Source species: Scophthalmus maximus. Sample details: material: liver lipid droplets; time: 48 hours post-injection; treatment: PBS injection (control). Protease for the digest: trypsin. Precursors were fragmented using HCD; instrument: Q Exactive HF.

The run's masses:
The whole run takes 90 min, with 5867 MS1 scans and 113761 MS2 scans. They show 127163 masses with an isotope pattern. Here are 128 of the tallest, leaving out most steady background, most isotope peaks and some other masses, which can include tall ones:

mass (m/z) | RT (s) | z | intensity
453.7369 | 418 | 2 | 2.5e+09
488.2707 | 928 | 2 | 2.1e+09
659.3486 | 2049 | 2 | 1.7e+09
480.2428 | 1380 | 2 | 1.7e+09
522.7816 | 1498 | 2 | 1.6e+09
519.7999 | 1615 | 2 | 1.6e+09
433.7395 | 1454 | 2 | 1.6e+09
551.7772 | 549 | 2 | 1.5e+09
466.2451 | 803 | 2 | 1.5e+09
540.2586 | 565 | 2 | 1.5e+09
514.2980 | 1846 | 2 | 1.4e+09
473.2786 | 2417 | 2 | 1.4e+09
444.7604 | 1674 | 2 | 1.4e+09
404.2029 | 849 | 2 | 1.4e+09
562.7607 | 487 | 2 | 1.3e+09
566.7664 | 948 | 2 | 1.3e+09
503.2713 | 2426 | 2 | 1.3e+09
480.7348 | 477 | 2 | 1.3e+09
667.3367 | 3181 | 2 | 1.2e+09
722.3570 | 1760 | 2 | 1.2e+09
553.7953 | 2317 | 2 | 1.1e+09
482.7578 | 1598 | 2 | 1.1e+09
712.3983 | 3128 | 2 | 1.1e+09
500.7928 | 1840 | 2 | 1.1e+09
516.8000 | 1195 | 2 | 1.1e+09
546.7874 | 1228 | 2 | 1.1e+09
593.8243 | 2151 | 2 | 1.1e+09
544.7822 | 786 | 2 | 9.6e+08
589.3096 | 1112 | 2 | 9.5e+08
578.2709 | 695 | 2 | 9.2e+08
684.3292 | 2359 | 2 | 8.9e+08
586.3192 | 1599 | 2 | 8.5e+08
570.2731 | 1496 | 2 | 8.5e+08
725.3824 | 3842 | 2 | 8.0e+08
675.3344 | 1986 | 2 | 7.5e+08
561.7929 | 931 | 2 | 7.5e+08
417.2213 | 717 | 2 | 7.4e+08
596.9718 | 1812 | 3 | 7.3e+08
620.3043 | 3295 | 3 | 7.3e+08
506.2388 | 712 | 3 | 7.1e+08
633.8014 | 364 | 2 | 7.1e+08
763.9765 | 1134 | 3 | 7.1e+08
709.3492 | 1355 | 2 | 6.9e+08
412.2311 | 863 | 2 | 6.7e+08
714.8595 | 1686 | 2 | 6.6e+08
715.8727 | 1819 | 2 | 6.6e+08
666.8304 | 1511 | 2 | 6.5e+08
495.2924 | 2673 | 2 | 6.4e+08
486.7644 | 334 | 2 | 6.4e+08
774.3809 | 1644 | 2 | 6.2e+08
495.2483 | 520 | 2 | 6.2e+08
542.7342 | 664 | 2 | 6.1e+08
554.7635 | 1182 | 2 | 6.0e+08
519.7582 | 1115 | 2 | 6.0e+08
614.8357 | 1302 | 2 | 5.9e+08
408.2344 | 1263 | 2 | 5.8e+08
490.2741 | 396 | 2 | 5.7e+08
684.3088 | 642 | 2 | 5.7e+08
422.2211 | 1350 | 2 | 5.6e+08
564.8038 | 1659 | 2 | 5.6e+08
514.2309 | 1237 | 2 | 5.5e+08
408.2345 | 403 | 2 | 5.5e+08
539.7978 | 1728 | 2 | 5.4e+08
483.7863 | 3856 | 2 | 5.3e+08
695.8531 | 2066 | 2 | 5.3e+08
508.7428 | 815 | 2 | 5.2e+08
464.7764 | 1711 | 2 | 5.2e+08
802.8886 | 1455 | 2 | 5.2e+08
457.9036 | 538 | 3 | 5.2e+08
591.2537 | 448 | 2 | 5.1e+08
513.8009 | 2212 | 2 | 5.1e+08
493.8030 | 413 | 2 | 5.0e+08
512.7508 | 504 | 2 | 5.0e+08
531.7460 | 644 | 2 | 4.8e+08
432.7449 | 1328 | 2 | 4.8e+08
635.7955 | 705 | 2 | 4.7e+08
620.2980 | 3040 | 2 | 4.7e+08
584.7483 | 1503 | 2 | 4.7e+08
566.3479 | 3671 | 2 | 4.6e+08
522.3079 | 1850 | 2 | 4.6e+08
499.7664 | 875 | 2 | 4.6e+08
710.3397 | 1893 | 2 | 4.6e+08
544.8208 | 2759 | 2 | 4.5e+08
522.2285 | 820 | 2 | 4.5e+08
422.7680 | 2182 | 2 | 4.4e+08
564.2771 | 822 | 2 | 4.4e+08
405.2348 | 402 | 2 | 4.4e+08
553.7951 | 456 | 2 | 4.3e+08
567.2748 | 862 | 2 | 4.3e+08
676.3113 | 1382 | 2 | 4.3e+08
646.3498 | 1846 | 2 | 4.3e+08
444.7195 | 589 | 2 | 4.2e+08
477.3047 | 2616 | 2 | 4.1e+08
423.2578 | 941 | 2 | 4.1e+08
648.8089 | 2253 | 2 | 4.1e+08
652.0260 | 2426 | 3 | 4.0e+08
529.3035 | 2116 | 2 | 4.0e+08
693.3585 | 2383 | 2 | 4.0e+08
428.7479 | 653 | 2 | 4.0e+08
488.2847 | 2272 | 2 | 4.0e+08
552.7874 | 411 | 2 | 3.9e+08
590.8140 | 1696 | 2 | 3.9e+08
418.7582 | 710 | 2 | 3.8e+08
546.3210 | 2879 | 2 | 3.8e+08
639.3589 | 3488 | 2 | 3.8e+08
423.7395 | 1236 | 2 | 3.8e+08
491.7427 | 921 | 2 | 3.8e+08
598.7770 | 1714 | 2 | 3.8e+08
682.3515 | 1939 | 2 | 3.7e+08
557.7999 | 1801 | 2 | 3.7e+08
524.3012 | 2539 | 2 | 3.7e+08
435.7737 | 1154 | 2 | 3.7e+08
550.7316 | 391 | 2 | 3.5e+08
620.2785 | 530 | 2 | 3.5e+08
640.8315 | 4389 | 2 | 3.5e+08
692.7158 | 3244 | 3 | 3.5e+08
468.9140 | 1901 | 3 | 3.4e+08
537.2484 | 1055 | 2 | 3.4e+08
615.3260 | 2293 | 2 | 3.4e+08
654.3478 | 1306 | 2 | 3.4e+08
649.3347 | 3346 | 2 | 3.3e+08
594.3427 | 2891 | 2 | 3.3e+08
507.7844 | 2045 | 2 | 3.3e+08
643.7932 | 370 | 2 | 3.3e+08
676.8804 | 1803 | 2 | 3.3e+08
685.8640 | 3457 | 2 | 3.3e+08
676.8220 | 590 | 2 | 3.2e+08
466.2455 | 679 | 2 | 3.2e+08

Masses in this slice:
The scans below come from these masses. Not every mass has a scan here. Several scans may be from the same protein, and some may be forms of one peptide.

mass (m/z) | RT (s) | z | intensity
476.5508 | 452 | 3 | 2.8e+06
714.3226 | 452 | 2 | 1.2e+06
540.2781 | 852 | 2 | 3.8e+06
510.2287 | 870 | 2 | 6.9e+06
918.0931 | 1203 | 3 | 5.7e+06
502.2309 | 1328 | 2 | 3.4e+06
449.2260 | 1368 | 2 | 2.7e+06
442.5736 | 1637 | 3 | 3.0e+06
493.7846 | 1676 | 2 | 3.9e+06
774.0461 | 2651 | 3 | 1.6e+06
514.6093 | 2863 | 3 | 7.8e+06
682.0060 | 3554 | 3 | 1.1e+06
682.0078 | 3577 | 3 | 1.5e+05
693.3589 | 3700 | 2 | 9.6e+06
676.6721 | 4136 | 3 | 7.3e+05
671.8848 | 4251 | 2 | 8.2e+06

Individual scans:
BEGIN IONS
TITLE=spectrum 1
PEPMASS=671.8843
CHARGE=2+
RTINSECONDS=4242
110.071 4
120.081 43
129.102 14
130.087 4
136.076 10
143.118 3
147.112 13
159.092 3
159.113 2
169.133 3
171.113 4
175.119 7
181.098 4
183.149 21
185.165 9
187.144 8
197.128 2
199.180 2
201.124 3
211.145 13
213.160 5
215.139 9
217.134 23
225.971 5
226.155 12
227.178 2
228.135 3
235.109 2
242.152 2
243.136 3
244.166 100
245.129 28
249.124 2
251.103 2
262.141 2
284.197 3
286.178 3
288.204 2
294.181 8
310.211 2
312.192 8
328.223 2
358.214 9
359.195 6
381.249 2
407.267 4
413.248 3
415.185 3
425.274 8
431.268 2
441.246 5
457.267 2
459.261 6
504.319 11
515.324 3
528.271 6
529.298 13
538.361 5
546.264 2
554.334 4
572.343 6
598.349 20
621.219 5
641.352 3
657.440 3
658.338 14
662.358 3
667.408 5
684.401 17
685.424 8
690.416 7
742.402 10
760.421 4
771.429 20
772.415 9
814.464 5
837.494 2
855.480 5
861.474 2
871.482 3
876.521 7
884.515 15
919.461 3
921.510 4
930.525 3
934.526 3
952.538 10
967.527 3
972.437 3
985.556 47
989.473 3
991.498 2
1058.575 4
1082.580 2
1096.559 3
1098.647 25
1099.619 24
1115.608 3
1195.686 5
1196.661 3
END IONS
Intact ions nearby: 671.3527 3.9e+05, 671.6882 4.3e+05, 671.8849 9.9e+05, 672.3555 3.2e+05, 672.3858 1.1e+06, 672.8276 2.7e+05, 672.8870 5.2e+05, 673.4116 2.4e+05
Ions assigned: 147.112 [y1] | 244.166 [y2] | 359.195 [y3] | 529.298 [y5] | 658.338 [y6] | 771.429 [y7] | 884.515 [y8] | 985.556 [y9] | 1098.647 [y10] | 1195.686 [y11] | 598.349 [y11^2] | 245.129 [b2] | 358.214 [b3] | 459.261 [b4] | 572.343 [b5] | 685.424 [b6] | 814.464 [b7] | 871.482 [b8] | 1099.619 [b10] | 1196.661 [b11] | 129.102 [y1-18] | 130.087 [y1-17] | 226.155 [y2-18] | 967.527 [y9-18] | 441.246 [b4-18] | 554.334 [b5-18] | 667.408 [b6-18] | 217.134 [a2] | 431.268 [a4] | 143.118 [int. GI-28] | 171.113 [int. GI] | 183.149 [int. PI-28] | 187.144 [int. IT-28] | 197.128 [int. IT-18] | 211.145 [int. PI] | 215.139 [int. IT] | 243.136 [int. LE] | 294.181 [int. PIT-18] | 310.211 [int. ITL-18] | 312.192 [int. PIT] | 328.223 [int. ITL] | 415.185 [int. EGID] | 425.274 [int. PITL] | 457.267 [int. TLLE] | 538.361 [int. PITLL] | 120.081 [immonium F]
Candidate: FPITLLEGIDPK - 99%
Protein: B30.2/SPRY domain-containing protein (si:ch211-14a17.10, A0A8D3E3G7)

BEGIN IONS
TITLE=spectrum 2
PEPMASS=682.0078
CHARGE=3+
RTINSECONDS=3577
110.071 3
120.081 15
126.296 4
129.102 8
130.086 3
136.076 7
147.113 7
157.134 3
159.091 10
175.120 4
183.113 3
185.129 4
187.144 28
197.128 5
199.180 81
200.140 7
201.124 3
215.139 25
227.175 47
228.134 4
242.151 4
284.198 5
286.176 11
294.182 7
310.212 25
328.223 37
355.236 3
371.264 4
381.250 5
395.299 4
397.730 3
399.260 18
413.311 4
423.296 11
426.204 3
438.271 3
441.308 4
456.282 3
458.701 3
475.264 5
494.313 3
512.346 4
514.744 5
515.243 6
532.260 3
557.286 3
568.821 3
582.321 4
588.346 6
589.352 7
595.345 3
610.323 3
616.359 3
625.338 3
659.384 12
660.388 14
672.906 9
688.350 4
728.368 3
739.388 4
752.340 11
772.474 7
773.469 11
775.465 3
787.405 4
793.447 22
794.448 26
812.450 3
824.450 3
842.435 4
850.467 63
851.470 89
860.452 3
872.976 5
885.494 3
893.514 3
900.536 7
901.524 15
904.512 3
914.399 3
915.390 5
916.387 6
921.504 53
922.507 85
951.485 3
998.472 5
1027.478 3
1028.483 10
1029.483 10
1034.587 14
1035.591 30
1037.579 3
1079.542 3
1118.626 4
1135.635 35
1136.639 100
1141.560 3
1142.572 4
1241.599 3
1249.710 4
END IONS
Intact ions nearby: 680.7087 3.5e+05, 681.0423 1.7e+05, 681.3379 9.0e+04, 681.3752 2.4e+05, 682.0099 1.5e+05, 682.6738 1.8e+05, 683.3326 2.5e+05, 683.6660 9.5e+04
Ions assigned: 147.113 [y1] | 532.260 [y4] | 752.340 [y6] | 426.204 [y7^2] | 998.472 [y8] | 1241.599 [y10] | 728.368 [y12^2] | 228.134 [b2] | 860.452 [b8] | 129.102 [y1-18] | 130.086 [y1-17] | 787.405 [y7-64] | 842.435 [b8-18] | 200.140 [a2] | 110.071 [immonium H] | 120.081 [immonium F] | 136.076 [immonium Y] | 159.091 [immonium W]
Candidate: QVLM(+15.99)TTLGWFVGYHM(+15.99)TK - 90%
Protein: NADH:ubiquinone oxidoreductase subunit C2 (ndufc2, A0A8D3D0B2)
Further peaks fit a co-eluting peptide: IITLAGPTTSIFK (2+, m/z 681.40): 227.175 [b2] | 294.182 [y2] | 328.223 [b3] | 441.308 [b4] | 512.346 [b5] | 595.345 [y5] | 793.447 [y7] | 850.467 [y8] | 921.504 [y9] | 1034.587 [y10] | 1135.635 [y11]

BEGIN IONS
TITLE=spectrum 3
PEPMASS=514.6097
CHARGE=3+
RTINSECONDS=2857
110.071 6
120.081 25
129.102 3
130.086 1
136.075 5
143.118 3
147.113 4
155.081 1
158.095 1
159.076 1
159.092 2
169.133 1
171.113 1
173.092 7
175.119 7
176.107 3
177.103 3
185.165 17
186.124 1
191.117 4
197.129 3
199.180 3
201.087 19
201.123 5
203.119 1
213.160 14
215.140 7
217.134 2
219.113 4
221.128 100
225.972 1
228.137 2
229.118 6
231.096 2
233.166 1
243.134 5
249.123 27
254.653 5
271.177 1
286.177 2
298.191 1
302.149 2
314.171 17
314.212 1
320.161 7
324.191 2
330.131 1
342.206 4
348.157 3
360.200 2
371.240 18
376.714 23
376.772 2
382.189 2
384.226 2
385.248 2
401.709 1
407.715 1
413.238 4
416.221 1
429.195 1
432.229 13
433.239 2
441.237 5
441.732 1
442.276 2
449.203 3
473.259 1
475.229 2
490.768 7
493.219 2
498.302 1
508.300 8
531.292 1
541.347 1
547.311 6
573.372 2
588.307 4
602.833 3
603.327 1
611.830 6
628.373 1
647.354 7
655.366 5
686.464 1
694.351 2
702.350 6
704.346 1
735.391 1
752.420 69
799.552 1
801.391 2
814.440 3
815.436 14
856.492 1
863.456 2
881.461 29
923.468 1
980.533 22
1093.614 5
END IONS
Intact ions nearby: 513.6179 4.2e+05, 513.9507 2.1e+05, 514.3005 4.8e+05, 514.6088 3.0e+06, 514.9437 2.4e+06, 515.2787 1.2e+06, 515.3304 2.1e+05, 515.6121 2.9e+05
Ions assigned: 175.119 [y1] | 371.240 [y3] | 186.124 [y3^2] | 508.300 [y4] | 254.653 [y4^2] | 655.366 [y5] | 752.420 [y6] | 376.714 [y6^2] | 881.461 [y7] | 441.237 [y7^2] | 980.533 [y8] | 490.768 [y8^2] | 1093.614 [y9] | 547.311 [y9^2] | 611.830 [y10^2] | 647.354 [y11^2] | 249.123 [b2] | 320.161 [b3] | 449.203 [b4] | 158.095 [y1-17] | 735.391 [y6-17] | 863.456 [y7-18] | 432.229 [y7-18^2] | 602.833 [y10-18^2] | 302.149 [b3-18] | 221.128 [a2] | 169.133 [int. PV-28] | 173.092 [int. AE-28] | 185.165 [int. IV-28] | 191.117 [int. FA-28] | 197.129 [int. PV] | 201.087 [int. AE] | 201.123 [int. VE-28] | 213.160 [int. IV] | 215.140 [int. EI-28] | 219.113 [int. FA] | 229.118 [int. VE] | 243.134 [int. EI] | 314.171 [int. AEI] | 348.157 [int. FAE] | 382.189 [int. PFH] | 413.238 [int. AEIV] | 110.071 [immonium H] | 120.081 [immonium F]
Candidate: TFAEIVEPFHPVR - 99%
Protein: NADH:ubiquinone oxidoreductase subunit C2 (ndufc2, A0A8D3D0B2)

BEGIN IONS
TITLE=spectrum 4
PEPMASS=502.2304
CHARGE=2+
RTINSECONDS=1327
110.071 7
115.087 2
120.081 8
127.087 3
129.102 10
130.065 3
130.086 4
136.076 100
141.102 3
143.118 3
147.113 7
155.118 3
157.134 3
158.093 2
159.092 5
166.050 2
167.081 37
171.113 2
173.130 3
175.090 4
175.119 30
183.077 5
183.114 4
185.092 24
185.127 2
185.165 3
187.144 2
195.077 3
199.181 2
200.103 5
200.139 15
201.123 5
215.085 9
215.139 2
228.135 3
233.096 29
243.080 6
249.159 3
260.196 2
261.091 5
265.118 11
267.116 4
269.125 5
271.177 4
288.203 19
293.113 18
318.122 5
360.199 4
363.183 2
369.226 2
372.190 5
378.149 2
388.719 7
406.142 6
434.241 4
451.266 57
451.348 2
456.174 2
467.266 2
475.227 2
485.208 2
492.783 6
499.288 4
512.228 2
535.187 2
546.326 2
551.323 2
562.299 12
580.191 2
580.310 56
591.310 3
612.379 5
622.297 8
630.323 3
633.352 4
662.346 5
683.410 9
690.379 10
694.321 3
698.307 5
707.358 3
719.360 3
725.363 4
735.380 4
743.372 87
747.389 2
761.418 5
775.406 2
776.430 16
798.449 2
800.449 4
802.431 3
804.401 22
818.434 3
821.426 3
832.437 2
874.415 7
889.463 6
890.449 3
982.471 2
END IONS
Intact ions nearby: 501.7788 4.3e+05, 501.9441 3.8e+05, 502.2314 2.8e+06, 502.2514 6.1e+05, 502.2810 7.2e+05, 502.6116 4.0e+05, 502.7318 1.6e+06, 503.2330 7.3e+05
Ions assigned: 175.119 [y1] | 288.203 [y2] | 451.266 [y3] | 580.310 [y4] | 743.372 [y5] | 372.190 [y5^2] | 874.415 [y6] | 261.091 [b2] | 158.093 [y1-17] | 271.177 [y2-17] | 434.241 [y3-17] | 562.299 [y4-18] | 725.363 [y5-18] | 363.183 [y5-18^2] | 243.080 [b2-18] | 406.142 [b3-18] | 535.187 [b4-18] | 233.096 [a2] | 265.118 [int. YE-28] | 293.113 [int. YE] | 456.174 [int. YEY] | 136.076 [immonium Y]
Candidate: EMYEYIR - 99%
Protein: NADH:ubiquinone oxidoreductase subunit C2 (ndufc2, A0A8D3D0B2)

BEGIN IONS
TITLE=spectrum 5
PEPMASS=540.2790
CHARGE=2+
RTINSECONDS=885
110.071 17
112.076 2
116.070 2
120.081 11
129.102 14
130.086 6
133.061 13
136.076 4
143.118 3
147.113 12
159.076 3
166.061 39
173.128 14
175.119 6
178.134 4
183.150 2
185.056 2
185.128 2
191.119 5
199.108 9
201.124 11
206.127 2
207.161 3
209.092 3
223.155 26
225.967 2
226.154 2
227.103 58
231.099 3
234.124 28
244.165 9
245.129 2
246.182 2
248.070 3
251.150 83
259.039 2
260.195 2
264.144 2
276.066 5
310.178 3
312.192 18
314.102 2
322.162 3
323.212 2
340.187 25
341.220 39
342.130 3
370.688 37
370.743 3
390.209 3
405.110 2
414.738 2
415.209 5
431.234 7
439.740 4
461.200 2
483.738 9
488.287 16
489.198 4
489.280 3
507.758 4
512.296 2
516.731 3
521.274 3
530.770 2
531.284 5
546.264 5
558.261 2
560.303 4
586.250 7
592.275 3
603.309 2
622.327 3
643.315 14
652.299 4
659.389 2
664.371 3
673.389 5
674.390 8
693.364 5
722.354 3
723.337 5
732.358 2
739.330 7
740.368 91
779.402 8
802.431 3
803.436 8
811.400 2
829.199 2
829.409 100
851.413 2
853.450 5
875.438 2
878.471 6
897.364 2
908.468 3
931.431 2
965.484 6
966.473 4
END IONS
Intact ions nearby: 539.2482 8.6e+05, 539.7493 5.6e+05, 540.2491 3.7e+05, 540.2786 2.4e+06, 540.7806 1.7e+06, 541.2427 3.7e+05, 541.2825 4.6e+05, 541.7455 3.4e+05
Ions assigned: 147.113 [y1] | 244.165 [y2] | 341.220 [y3] | 488.287 [y4] | 603.309 [y5] | 732.358 [y6] | 829.409 [y7] | 415.209 [y7^2] | 966.473 [y8] | 483.738 [y8^2] | 251.150 [b2] | 592.275 [b5] | 129.102 [y1-18] | 130.086 [y1-17] | 226.154 [y2-18] | 811.400 [y7-18] | 223.155 [a2] | 342.130 [int. PED] | 489.198 [int. PEDF] | 586.250 [int. PEDFP] | 110.071 [immonium H] | 120.081 [immonium F]
Candidate: LHPEDFPPK - 99%
Protein: NADH:ubiquinone oxidoreductase subunit C2 (ndufc2, A0A8D3D0B2)
Further peaks fit a co-eluting peptide: DC(+57.02)ELENAVK (2+, m/z 539.25): 246.182 [y2] | 276.066 [b2] | 405.110 [b3] | 560.303 [y5] | 673.389 [y6] | 802.431 [y7]

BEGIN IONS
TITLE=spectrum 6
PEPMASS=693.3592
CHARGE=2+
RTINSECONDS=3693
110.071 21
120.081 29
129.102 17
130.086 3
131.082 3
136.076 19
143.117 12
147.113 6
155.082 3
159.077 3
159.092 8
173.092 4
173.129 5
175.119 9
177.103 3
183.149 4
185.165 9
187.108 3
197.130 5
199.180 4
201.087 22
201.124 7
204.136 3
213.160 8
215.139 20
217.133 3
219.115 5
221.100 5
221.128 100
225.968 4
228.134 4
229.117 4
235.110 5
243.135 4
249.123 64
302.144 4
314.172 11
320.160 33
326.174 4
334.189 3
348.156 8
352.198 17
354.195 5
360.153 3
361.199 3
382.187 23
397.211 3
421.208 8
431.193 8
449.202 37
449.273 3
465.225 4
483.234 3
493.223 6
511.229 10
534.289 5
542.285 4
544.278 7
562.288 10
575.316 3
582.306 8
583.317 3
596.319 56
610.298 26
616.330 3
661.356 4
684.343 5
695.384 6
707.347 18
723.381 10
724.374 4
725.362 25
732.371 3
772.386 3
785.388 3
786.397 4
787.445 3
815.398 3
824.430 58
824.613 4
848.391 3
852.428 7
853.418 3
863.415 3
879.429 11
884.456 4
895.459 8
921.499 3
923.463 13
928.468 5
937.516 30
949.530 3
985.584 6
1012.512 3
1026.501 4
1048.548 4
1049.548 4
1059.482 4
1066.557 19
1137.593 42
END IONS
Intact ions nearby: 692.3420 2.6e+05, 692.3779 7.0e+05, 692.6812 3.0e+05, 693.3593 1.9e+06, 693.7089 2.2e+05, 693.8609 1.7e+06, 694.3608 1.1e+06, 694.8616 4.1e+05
Against scan 3, this peptide measures about 156.10 Da lighter. The peaks in common include scan 3's b2, b3 and b4. Shifted by that mass: that scan's y3 to 215.139 (y2 here), y4 to 352.198 (y3 here), y6 to 596.319 (y5 here), y7 to 725.362 (y6 here), y8 to 824.430 (y7 here).
Ions assigned: 215.139 [y2] | 352.198 [y3] | 596.319 [y5] | 725.362 [y6] | 824.430 [y7] | 937.516 [y8] | 1066.557 [y9] | 1137.593 [y10] | 249.123 [b2] | 320.160 [b3] | 449.202 [b4] | 562.288 [b5] | 661.356 [b6] | 197.130 [y2-18] | 334.189 [y3-18] | 707.347 [y6-18] | 1048.548 [y9-18] | 431.193 [b4-18] | 544.278 [b5-18] | 772.386 [b7-18] | 221.128 [a2] | 421.208 [a4] | 534.289 [a5] | 173.092 [int. AE-28] | 185.165 [int. IV-28] | 201.087 [int. AE] | 201.124 [int. VE-28] | 213.160 [int. IV] | 219.115 [int. FA] | 229.117 [int. VE] | 243.135 [int. EI] | 314.172 [int. AEI] | 326.174 [int. VEP] | 348.156 [int. FAE] | 382.187 [int. PFH] | 511.229 [int. EPFH] | 110.071 [immonium H] | 120.081 [immonium F] | 1049.548 [y9-18+i]
Candidate: TFAEIVEPFHPV - 99%
Protein: NADH:ubiquinone oxidoreductase subunit C2 (ndufc2, A0A8D3D0B2)

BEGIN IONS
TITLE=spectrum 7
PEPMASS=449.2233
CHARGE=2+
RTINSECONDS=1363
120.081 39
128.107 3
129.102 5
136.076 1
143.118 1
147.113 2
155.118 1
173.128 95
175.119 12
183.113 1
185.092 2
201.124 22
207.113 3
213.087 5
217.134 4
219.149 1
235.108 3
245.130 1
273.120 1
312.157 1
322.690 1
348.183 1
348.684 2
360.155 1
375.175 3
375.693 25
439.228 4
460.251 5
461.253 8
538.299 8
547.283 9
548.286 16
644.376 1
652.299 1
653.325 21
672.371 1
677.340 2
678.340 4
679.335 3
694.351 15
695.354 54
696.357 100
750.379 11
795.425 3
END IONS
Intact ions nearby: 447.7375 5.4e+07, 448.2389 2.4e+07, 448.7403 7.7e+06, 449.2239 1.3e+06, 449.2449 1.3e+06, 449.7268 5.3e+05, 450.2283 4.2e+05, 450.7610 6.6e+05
Ions assigned: 175.119 [y1] | 439.228 [y3] | 538.299 [y4] | 653.325 [y5] | 750.379 [y6] | 375.693 [y6^2] | 245.130 [b2] | 360.155 [b3] | 217.134 [a2] | 312.157 [int. PDV] | 120.081 [immonium F] | 136.076 [immonium Y]
Candidate: FPDVYTR - 90%
Protein: trypsin (SMAX5B_022355, A0A2U9C5W0)

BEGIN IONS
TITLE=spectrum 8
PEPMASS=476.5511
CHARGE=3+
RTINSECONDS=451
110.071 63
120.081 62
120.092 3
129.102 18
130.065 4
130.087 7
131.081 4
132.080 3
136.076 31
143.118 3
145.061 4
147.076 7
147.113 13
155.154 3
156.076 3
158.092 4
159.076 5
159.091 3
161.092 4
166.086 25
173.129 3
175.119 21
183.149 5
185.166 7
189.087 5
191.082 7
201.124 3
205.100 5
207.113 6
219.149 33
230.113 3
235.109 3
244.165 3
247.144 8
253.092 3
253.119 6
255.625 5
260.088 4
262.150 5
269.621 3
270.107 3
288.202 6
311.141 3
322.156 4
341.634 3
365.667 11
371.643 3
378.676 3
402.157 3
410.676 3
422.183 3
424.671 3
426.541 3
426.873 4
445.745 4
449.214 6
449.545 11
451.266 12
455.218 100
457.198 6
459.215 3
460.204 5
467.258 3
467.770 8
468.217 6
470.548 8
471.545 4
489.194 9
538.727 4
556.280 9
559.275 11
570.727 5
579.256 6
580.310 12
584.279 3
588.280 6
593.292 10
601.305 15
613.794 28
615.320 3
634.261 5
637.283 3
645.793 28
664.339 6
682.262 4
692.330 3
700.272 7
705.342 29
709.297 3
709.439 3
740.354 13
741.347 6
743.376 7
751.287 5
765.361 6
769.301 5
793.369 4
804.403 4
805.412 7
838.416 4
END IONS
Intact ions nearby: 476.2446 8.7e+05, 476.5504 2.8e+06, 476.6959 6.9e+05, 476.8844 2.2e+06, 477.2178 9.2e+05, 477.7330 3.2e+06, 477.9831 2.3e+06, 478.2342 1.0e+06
Against scan 4, this peptide measures about 424.19 Da heavier. Shared peaks include that scan's y1, y2, y3, y4 and y5.
Ions assigned: 175.119 [y1] | 288.202 [y2] | 451.266 [y3] | 580.310 [y4] | 743.376 [y5] | 588.280 [y8^2] | 645.793 [y9^2] | 253.092 [b2] | 205.100 [b3^2] | 269.621 [b4^2] | 424.671 [b6^2] | 489.194 [b7^2] | 570.727 [b8^2] | 158.092 [y1-17] | 556.280 [y8-64^2] | 613.794 [y9-64^2] | 637.283 [y9-17^2] | 455.218 [parent-64^3] | 470.548 [parent-18^3] | 110.071 [immonium H] | 136.076 [immonium Y]
Candidate: HDREM(+15.99)YEYIR - 99%
Protein: NADH:ubiquinone oxidoreductase subunit C2 (ndufc2, A0A8D3D0B2)

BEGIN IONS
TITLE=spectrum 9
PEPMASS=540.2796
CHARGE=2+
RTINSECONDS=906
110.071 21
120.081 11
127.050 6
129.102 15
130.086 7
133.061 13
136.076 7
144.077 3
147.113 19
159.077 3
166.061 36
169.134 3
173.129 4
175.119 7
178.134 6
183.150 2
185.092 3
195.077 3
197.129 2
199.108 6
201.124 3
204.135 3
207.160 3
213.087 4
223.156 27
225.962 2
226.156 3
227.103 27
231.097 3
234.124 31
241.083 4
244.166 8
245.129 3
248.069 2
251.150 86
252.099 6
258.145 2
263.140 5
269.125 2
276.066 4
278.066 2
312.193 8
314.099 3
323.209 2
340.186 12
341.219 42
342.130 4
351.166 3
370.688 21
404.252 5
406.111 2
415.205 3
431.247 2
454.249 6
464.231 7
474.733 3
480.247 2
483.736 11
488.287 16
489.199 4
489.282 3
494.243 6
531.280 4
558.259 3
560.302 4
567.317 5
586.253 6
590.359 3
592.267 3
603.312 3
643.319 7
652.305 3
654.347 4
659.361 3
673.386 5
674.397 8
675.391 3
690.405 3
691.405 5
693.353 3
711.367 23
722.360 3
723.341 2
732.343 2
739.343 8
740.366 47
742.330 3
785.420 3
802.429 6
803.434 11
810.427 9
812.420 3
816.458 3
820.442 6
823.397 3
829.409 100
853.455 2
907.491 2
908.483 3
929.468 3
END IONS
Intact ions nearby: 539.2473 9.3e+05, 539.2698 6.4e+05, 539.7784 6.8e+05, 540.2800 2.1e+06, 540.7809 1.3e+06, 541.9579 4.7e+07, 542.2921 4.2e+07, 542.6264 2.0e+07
The same precursor as scan 5 and at about the same time. The peaks in common include scan 5's y1, y2, y3, y4, y5, y7, y7^2 and y8^2.
Ions assigned: 147.113 [y1] | 244.166 [y2] | 341.219 [y3] | 488.287 [y4] | 603.312 [y5] | 829.409 [y7] | 415.205 [y7^2] | 483.736 [y8^2] | 251.150 [b2] | 592.267 [b5] | 739.343 [b6] | 129.102 [y1-18] | 130.086 [y1-17] | 226.156 [y2-18] | 323.209 [y3-18] | 474.733 [y8-18^2] | 223.156 [a2] | 531.280 [parent-18^2] | 199.108 [int. PE-28] | 227.103 [int. PE] | 245.129 [int. FP] | 342.130 [int. PED] | 489.199 [int. PEDF] | 586.253 [int. PEDFP] | 110.071 [immonium H] | 120.081 [immonium F]
Candidate: LHPEDFPPK - 99%
Protein: NADH:ubiquinone oxidoreductase subunit C2 (ndufc2, A0A8D3D0B2)

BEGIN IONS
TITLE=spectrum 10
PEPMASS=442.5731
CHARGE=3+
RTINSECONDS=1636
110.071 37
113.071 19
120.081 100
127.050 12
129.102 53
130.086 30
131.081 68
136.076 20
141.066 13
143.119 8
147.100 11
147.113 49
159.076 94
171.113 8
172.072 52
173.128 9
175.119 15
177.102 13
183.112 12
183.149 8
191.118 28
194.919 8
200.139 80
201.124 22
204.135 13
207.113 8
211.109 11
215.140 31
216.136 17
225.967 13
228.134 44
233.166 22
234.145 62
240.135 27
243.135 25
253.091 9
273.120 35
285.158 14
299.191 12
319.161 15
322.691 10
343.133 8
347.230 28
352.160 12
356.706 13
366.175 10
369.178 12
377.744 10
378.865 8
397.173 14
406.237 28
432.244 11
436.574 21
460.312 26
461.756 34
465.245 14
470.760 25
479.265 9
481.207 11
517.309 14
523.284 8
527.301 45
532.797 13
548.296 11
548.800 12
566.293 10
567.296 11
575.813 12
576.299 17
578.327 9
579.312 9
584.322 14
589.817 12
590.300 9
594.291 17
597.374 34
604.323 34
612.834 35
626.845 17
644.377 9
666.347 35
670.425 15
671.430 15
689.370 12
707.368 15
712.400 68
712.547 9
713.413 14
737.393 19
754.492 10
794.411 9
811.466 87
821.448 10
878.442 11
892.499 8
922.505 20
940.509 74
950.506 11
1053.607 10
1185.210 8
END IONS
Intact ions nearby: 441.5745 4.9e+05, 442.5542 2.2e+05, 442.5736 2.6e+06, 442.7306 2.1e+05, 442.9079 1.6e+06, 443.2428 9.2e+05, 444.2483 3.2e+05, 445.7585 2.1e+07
Ions assigned: 147.113 [y1] | 234.145 [y2] | 347.230 [y3] | 460.312 [y4] | 597.374 [y5] | 299.191 [y5^2] | 712.400 [y6] | 356.706 [y6^2] | 811.466 [y7] | 406.237 [y7^2] | 940.509 [y8] | 470.760 [y8^2] | 1053.607 [y9] | 527.301 [y9^2] | 584.322 [y10^2] | 612.834 [y11^2] | 159.076 [b2] | 273.120 [b3] | 590.300 [b11^2] | 129.102 [y1-18] | 130.086 [y1-17] | 216.136 [y2-18] | 922.505 [y8-18] | 461.756 [y8-18^2] | 575.813 [y10-17^2] | 604.323 [y11-17^2] | 141.066 [b2-18] | 369.178 [b4-17] | 131.081 [a2] | 436.574 [parent-18^3] | 172.072 [int. GN] | 173.128 [int. LS-28] | 183.112 [int. LS-18] | 200.139 [int. NL-28] | 201.124 [int. LS] | 215.140 [int. LE-28] | 228.134 [int. NL] | 243.135 [int. LE] | 253.091 [int. DH] | 285.158 [int. GNL] | 352.160 [int. VDH] | 366.175 [int. DHI] | 465.245 [int. VDHI] | 479.265 [int. DHIL] | 481.207 [int. EVDH] | 110.071 [immonium H]
Candidate: TGNLEVDHILSK - 99%
Protein: B30.2/SPRY domain-containing protein (si:ch211-14a17.10, A0A8D3E3G7)

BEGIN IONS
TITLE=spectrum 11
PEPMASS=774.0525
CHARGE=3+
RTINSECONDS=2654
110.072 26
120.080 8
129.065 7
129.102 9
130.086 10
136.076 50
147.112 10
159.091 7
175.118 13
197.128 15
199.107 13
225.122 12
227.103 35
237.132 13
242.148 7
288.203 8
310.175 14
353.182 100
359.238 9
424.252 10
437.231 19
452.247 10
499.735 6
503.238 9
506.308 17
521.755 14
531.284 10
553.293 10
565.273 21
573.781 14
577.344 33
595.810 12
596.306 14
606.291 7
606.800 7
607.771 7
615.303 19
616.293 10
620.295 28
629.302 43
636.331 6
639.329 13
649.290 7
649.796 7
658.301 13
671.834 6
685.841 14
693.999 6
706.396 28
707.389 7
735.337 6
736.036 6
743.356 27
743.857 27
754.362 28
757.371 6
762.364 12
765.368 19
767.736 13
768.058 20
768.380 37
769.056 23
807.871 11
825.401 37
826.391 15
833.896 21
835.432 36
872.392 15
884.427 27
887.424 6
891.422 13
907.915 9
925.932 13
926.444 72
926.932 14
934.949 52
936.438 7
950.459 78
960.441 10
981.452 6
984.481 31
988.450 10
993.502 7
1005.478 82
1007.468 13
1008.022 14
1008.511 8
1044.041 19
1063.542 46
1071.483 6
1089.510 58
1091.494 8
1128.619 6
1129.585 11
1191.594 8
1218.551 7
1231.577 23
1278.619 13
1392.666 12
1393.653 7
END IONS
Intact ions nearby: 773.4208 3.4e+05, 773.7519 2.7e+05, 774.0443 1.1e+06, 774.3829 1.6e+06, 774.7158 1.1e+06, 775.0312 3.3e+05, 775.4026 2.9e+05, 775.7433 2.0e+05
Ions assigned: 175.118 [y1] | 288.203 [y2] | 359.238 [y3] | 506.308 [y4] | 577.344 [y5] | 706.396 [y6] | 835.432 [y7] | 950.459 [y8] | 1063.542 [y9] | 1191.594 [y10] | 596.306 [y10^2] | 1278.619 [y11] | 1392.666 [y12] | 765.368 [y13^2] | 833.896 [y14^2] | 884.427 [y15^2] | 934.949 [y16^2] | 984.481 [y17^2] | 225.122 [b2] | 353.182 [b3] | 452.247 [b4] | 553.293 [b5] | 521.755 [b9^2] | 565.273 [b10^2] | 629.302 [b11^2] | 685.841 [b12^2] | 743.356 [b13^2] | 807.871 [b14^2] | 872.392 [b15^2] | 907.915 [b16^2] | 981.452 [b17^2] | 925.932 [y16-18^2] | 926.444 [y16-17^2] | 636.331 [b6-18] | 620.295 [b11-18^2] | 197.128 [a2] | 424.252 [a4] | 768.380 [parent-17^3] | 242.148 [int. LQ] | 110.072 [immonium H] | 120.080 [immonium F] | 743.857 [b13^2+i]
Candidate: (-17.03)-QLQVTTHHNSQLDEEAFALR - 99%
Protein: B30.2/SPRY domain-containing protein (si:ch211-14a17.10, A0A8D3E3G7)
Further peaks fit a co-eluting peptide: WIHPEIDNPEYTADSEIYK (3+, m/z 774.03): 147.112 [y1] | 310.175 [y2] | 437.231 [b3] | 639.329 [y5] | 754.362 [y6] | 825.401 [y7] | 1005.478 [b8] | 1089.510 [y9] | 1218.551 [y10] | 1231.577 [b10]

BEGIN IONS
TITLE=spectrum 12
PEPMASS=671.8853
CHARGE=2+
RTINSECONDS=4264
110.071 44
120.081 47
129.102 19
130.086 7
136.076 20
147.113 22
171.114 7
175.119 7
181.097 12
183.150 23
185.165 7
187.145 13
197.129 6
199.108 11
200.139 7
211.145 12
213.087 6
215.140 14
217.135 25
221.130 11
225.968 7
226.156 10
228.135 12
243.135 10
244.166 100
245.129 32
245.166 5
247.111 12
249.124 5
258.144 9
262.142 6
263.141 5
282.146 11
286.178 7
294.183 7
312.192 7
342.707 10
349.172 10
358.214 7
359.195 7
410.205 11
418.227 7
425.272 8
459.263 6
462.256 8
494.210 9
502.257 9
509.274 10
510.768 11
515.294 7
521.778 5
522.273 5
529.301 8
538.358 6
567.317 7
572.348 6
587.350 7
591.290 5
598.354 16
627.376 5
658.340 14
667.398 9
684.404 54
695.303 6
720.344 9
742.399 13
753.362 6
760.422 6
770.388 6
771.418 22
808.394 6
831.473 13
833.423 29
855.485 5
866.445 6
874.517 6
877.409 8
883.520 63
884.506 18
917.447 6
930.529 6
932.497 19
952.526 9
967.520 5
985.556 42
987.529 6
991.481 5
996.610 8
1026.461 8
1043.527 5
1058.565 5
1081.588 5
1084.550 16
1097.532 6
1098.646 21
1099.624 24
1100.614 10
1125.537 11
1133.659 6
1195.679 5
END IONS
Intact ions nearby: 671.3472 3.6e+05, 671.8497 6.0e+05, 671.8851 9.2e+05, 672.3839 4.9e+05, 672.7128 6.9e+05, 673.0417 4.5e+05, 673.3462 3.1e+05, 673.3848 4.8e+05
The same precursor as scan 1 and at about the same time. Shared peaks include scan 1's y5, y6, y7, y8, y9, y10, y11 and y11^2.
Ions assigned: 147.113 [y1] | 244.166 [y2] | 359.195 [y3] | 529.301 [y5] | 658.340 [y6] | 771.418 [y7] | 884.506 [y8] | 985.556 [y9] | 1098.646 [y10] | 1195.679 [y11] | 598.354 [y11^2] | 245.129 [b2] | 358.214 [b3] | 459.263 [b4] | 572.348 [b5] | 1099.624 [b10] | 129.102 [y1-18] | 130.086 [y1-17] | 226.156 [y2-18] | 1081.588 [b10-18] | 217.135 [a2] | 294.183 [int. PIT-18] | 312.192 [int. PIT] | 538.358 [int. PITLL] | 120.081 [immonium F]
Candidate: FPITLLEGIDPK - 99%
Protein: B30.2/SPRY domain-containing protein (si:ch211-14a17.10, A0A8D3E3G7)

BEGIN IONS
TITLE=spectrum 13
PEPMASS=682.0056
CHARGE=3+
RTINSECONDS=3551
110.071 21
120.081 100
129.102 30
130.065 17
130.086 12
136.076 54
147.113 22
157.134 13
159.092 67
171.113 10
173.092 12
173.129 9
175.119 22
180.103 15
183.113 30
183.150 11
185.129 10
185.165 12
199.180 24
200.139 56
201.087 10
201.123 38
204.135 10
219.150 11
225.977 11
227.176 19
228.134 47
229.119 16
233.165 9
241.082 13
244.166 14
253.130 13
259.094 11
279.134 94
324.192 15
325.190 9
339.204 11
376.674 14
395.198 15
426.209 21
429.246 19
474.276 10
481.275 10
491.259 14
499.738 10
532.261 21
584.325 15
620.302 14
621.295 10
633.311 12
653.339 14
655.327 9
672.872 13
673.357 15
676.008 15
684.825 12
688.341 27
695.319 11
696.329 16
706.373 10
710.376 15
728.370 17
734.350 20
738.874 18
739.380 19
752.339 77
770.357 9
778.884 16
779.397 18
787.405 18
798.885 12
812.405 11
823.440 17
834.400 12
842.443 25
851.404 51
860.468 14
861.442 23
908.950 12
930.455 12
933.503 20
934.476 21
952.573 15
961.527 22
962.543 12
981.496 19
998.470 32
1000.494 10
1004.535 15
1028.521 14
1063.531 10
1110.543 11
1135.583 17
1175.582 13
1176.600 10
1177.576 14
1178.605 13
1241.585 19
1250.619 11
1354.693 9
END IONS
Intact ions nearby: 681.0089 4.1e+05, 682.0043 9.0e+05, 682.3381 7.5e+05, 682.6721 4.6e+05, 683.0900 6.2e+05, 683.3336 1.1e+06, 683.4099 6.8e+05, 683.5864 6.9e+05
Same precursor as scan 2 and at about the same time. Recurring here: scan 2's b8, y1, y4, y6, y7^2, y8, y10 and y12^2.
Ions assigned: 147.113 [y1] | 395.198 [y3] | 532.261 [y4] | 695.319 [y5] | 752.339 [y6] | 376.674 [y6^2] | 851.404 [y7] | 426.209 [y7^2] | 998.470 [y8] | 499.738 [y8^2] | 1241.585 [y10] | 621.295 [y10^2] | 728.370 [y12^2] | 778.884 [y13^2] | 908.950 [y15^2] | 228.134 [b2] | 860.468 [b8] | 129.102 [y1-18] | 130.086 [y1-17] | 688.341 [y6-64] | 934.476 [y8-64] | 1177.576 [y10-64] | 770.357 [y13-17^2] | 324.192 [b3-17] | 842.443 [b8-18] | 1028.521 [b9-18] | 1175.582 [b10-18] | 200.139 [a2] | 676.008 [parent-18^3] | 171.113 [int. LG] | 110.071 [immonium H] | 120.081 [immonium F] | 136.076 [immonium Y] | 159.092 [immonium W]
Candidate: QVLM(+15.99)TTLGWFVGYHM(+15.99)TK - 99%
Protein: NADH:ubiquinone oxidoreductase subunit C2 (ndufc2, A0A8D3D0B2)

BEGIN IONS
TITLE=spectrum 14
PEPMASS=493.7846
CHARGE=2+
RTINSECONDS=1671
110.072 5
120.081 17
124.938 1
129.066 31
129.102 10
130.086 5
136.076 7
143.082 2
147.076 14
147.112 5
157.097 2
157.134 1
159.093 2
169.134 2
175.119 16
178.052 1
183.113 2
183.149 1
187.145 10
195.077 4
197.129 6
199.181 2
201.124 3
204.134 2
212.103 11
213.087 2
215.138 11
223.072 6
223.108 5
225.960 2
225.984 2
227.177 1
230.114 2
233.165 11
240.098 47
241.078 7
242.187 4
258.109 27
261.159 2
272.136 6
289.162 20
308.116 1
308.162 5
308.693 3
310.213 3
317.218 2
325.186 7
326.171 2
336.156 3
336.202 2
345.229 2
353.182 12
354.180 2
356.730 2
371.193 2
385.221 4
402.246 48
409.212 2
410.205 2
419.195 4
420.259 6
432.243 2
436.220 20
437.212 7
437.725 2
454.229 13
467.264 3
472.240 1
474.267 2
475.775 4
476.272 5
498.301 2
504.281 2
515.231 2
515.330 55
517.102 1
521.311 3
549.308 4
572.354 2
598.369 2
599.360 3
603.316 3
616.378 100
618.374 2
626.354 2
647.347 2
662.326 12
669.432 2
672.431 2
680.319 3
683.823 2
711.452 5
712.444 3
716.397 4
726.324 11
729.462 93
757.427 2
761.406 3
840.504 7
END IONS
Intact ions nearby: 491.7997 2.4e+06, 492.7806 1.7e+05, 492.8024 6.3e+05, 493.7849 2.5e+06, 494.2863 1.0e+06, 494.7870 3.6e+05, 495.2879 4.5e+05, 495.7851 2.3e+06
Ions assigned: 175.119 [y1] | 289.162 [y2] | 402.246 [y3] | 515.330 [y4] | 616.378 [y5] | 308.693 [y5^2] | 729.462 [y6] | 258.109 [b2] | 371.193 [b3] | 472.240 [b4] | 272.136 [y2-17] | 385.221 [y3-17] | 498.301 [y4-17] | 598.369 [y5-18] | 711.452 [y6-18] | 420.259 [y7-18^2] | 240.098 [b2-18] | 353.182 [b3-18] | 454.229 [b4-18] | 230.114 [a2] | 187.145 [int. LT-28] | 197.129 [int. LT-18] | 199.181 [int. LL-28] | 215.138 [int. LT] | 227.177 [int. LL]
Candidate: EQLTLLNR - 99%
Protein: B30.2/SPRY domain-containing protein (si:ch211-14a17.10, A0A8D3E3G7)

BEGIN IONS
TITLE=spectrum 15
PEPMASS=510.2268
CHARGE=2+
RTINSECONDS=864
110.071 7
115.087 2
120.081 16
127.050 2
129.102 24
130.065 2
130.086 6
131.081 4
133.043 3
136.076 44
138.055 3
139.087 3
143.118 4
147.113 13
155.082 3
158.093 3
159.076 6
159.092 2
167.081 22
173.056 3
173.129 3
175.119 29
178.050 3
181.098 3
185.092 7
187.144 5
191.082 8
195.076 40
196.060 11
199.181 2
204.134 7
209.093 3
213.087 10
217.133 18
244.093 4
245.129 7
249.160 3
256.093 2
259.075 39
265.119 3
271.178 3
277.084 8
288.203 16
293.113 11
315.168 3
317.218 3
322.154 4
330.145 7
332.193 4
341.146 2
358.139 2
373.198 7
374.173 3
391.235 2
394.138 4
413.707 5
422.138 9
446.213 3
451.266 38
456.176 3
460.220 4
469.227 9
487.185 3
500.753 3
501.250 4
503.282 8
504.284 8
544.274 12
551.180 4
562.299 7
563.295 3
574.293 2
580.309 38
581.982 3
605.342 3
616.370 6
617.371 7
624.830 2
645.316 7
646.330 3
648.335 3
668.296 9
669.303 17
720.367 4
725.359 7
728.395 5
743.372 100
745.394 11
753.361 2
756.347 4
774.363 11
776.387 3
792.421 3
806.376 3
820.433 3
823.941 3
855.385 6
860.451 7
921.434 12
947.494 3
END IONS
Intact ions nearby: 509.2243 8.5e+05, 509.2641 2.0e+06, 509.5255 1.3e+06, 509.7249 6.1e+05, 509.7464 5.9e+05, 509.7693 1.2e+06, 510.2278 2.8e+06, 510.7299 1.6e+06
Relative to scan 4, this peptide measures about 15.99 Da heavier. The peaks in common include scan 4's y1, y2, y3, y4 and y5. Shifted by that mass: scan 4's b2 to 277.084.
Ions assigned: 175.119 [y1] | 288.203 [y2] | 451.266 [y3] | 580.309 [y4] | 743.372 [y5] | 277.084 [b2] | 158.093 [y1-17] | 271.178 [y2-17] | 562.299 [y4-18] | 725.359 [y5-18] | 213.087 [b2-64] | 259.075 [b2-18] | 422.138 [b3-18] | 551.180 [b4-18] | 456.176 [int. YEY] | 136.076 [immonium Y]
Candidate: EM(+15.99)YEYIR - 99%
Protein: NADH:ubiquinone oxidoreductase subunit C2 (ndufc2, A0A8D3D0B2)

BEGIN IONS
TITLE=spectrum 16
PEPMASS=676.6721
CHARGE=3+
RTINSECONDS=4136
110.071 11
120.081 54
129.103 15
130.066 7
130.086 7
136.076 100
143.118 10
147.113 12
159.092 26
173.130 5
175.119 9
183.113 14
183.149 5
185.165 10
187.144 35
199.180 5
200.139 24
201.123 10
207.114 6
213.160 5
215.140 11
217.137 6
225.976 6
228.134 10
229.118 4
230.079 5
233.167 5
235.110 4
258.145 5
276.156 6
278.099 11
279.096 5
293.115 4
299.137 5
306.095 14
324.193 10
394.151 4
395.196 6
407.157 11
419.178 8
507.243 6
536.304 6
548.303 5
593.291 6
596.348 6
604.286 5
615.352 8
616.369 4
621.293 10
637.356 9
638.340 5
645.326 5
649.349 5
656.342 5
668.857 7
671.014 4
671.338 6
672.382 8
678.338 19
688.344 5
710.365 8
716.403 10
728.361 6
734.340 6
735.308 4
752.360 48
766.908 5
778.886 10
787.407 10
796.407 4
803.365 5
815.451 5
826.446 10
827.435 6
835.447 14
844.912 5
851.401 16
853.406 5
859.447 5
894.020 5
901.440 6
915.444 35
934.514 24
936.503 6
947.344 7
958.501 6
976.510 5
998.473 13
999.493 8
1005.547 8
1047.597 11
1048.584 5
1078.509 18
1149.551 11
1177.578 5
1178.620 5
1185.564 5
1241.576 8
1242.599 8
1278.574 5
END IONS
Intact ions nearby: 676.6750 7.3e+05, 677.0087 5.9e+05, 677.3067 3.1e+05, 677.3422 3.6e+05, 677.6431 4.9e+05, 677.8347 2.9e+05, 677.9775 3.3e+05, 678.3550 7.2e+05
Against scan 13, this peptide measures about 16.00 Da lighter. The peaks in common include scan 13's y1, y3, y7, y8, y10, y10^2, y12^2 and y13^2.
Ions assigned: 147.113 [y1] | 395.196 [y3] | 851.401 [y7] | 998.473 [y8] | 1241.576 [y10] | 621.293 [y10^2] | 728.361 [y12^2] | 778.886 [y13^2] | 228.134 [b2] | 129.103 [y1-18] | 130.086 [y1-17] | 688.344 [y6-64] | 735.308 [y6-17] | 787.407 [y7-64] | 1177.578 [y10-64] | 324.193 [b3-17] | 656.342 [b6-18] | 826.446 [b8-18] | 827.435 [b8-17] | 200.139 [a2] | 110.071 [immonium H] | 120.081 [immonium F] | 136.076 [immonium Y] | 159.092 [immonium W]
Candidate: QVLMTTLGWFVGYHM(+15.99)TK - 99%
Protein: NADH:ubiquinone oxidoreductase subunit C2 (ndufc2, A0A8D3D0B2)
Further peaks fit a co-eluting peptide: TIYENMEAYYDTFIEK (3+, m/z 677.31): 215.140 [b2] | 276.156 [y2] | 507.243 [b4] | 536.304 [y4] | 637.356 [y5] | 915.444 [y7] | 1078.509 [y8] | 1149.551 [y9]

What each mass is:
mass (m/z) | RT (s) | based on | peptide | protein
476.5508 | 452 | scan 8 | HDREM(+15.99)YEYIR | ndufc2
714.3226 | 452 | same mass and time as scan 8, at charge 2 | HDREM(+15.99)YEYIR | ndufc2
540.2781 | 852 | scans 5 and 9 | LHPEDFPPK | ndufc2
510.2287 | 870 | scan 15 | EM(+15.99)YEYIR | ndufc2
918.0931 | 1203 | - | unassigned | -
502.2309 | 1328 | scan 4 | EMYEYIR | ndufc2
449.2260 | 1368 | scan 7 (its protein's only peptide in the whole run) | FPDVYTR | trypsin (A0A2U9C5W0) (rests on one peptide)
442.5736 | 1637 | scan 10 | TGNLEVDHILSK | si:ch211-14a17.10
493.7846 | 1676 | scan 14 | EQLTLLNR | si:ch211-14a17.10
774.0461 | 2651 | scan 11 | (-17.03)-QLQVTTHHNSQLDEEAFALR | si:ch211-14a17.10
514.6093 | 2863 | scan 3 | TFAEIVEPFHPVR | ndufc2
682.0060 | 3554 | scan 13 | QVLM(+15.99)TTLGWFVGYHM(+15.99)TK | ndufc2
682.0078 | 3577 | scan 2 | QVLM(+15.99)TTLGWFVGYHM(+15.99)TK | ndufc2
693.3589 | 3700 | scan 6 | TFAEIVEPFHPV | ndufc2
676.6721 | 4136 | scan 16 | QVLMTTLGWFVGYHM(+15.99)TK | ndufc2
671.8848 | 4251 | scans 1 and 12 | FPITLLEGIDPK | si:ch211-14a17.10

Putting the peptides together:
- Scans 1, 10, 11, 12 and 14: 4 peptides of B30.2/SPRY domain-containing protein (si:ch211-14a17.10, A0A8D3E3G7). These scans cover residues 72-95 and 112-139 of its 1369 residues.
- Scans 2, 3, 4, 5, 6, 8, 9, 13, 15 and 16: 6 peptides of NADH:ubiquinone oxidoreductase subunit C2 (ndufc2, A0A8D3D0B2). These scans cover residues 56-72, 81-99 and 103-115 of its 115 residues.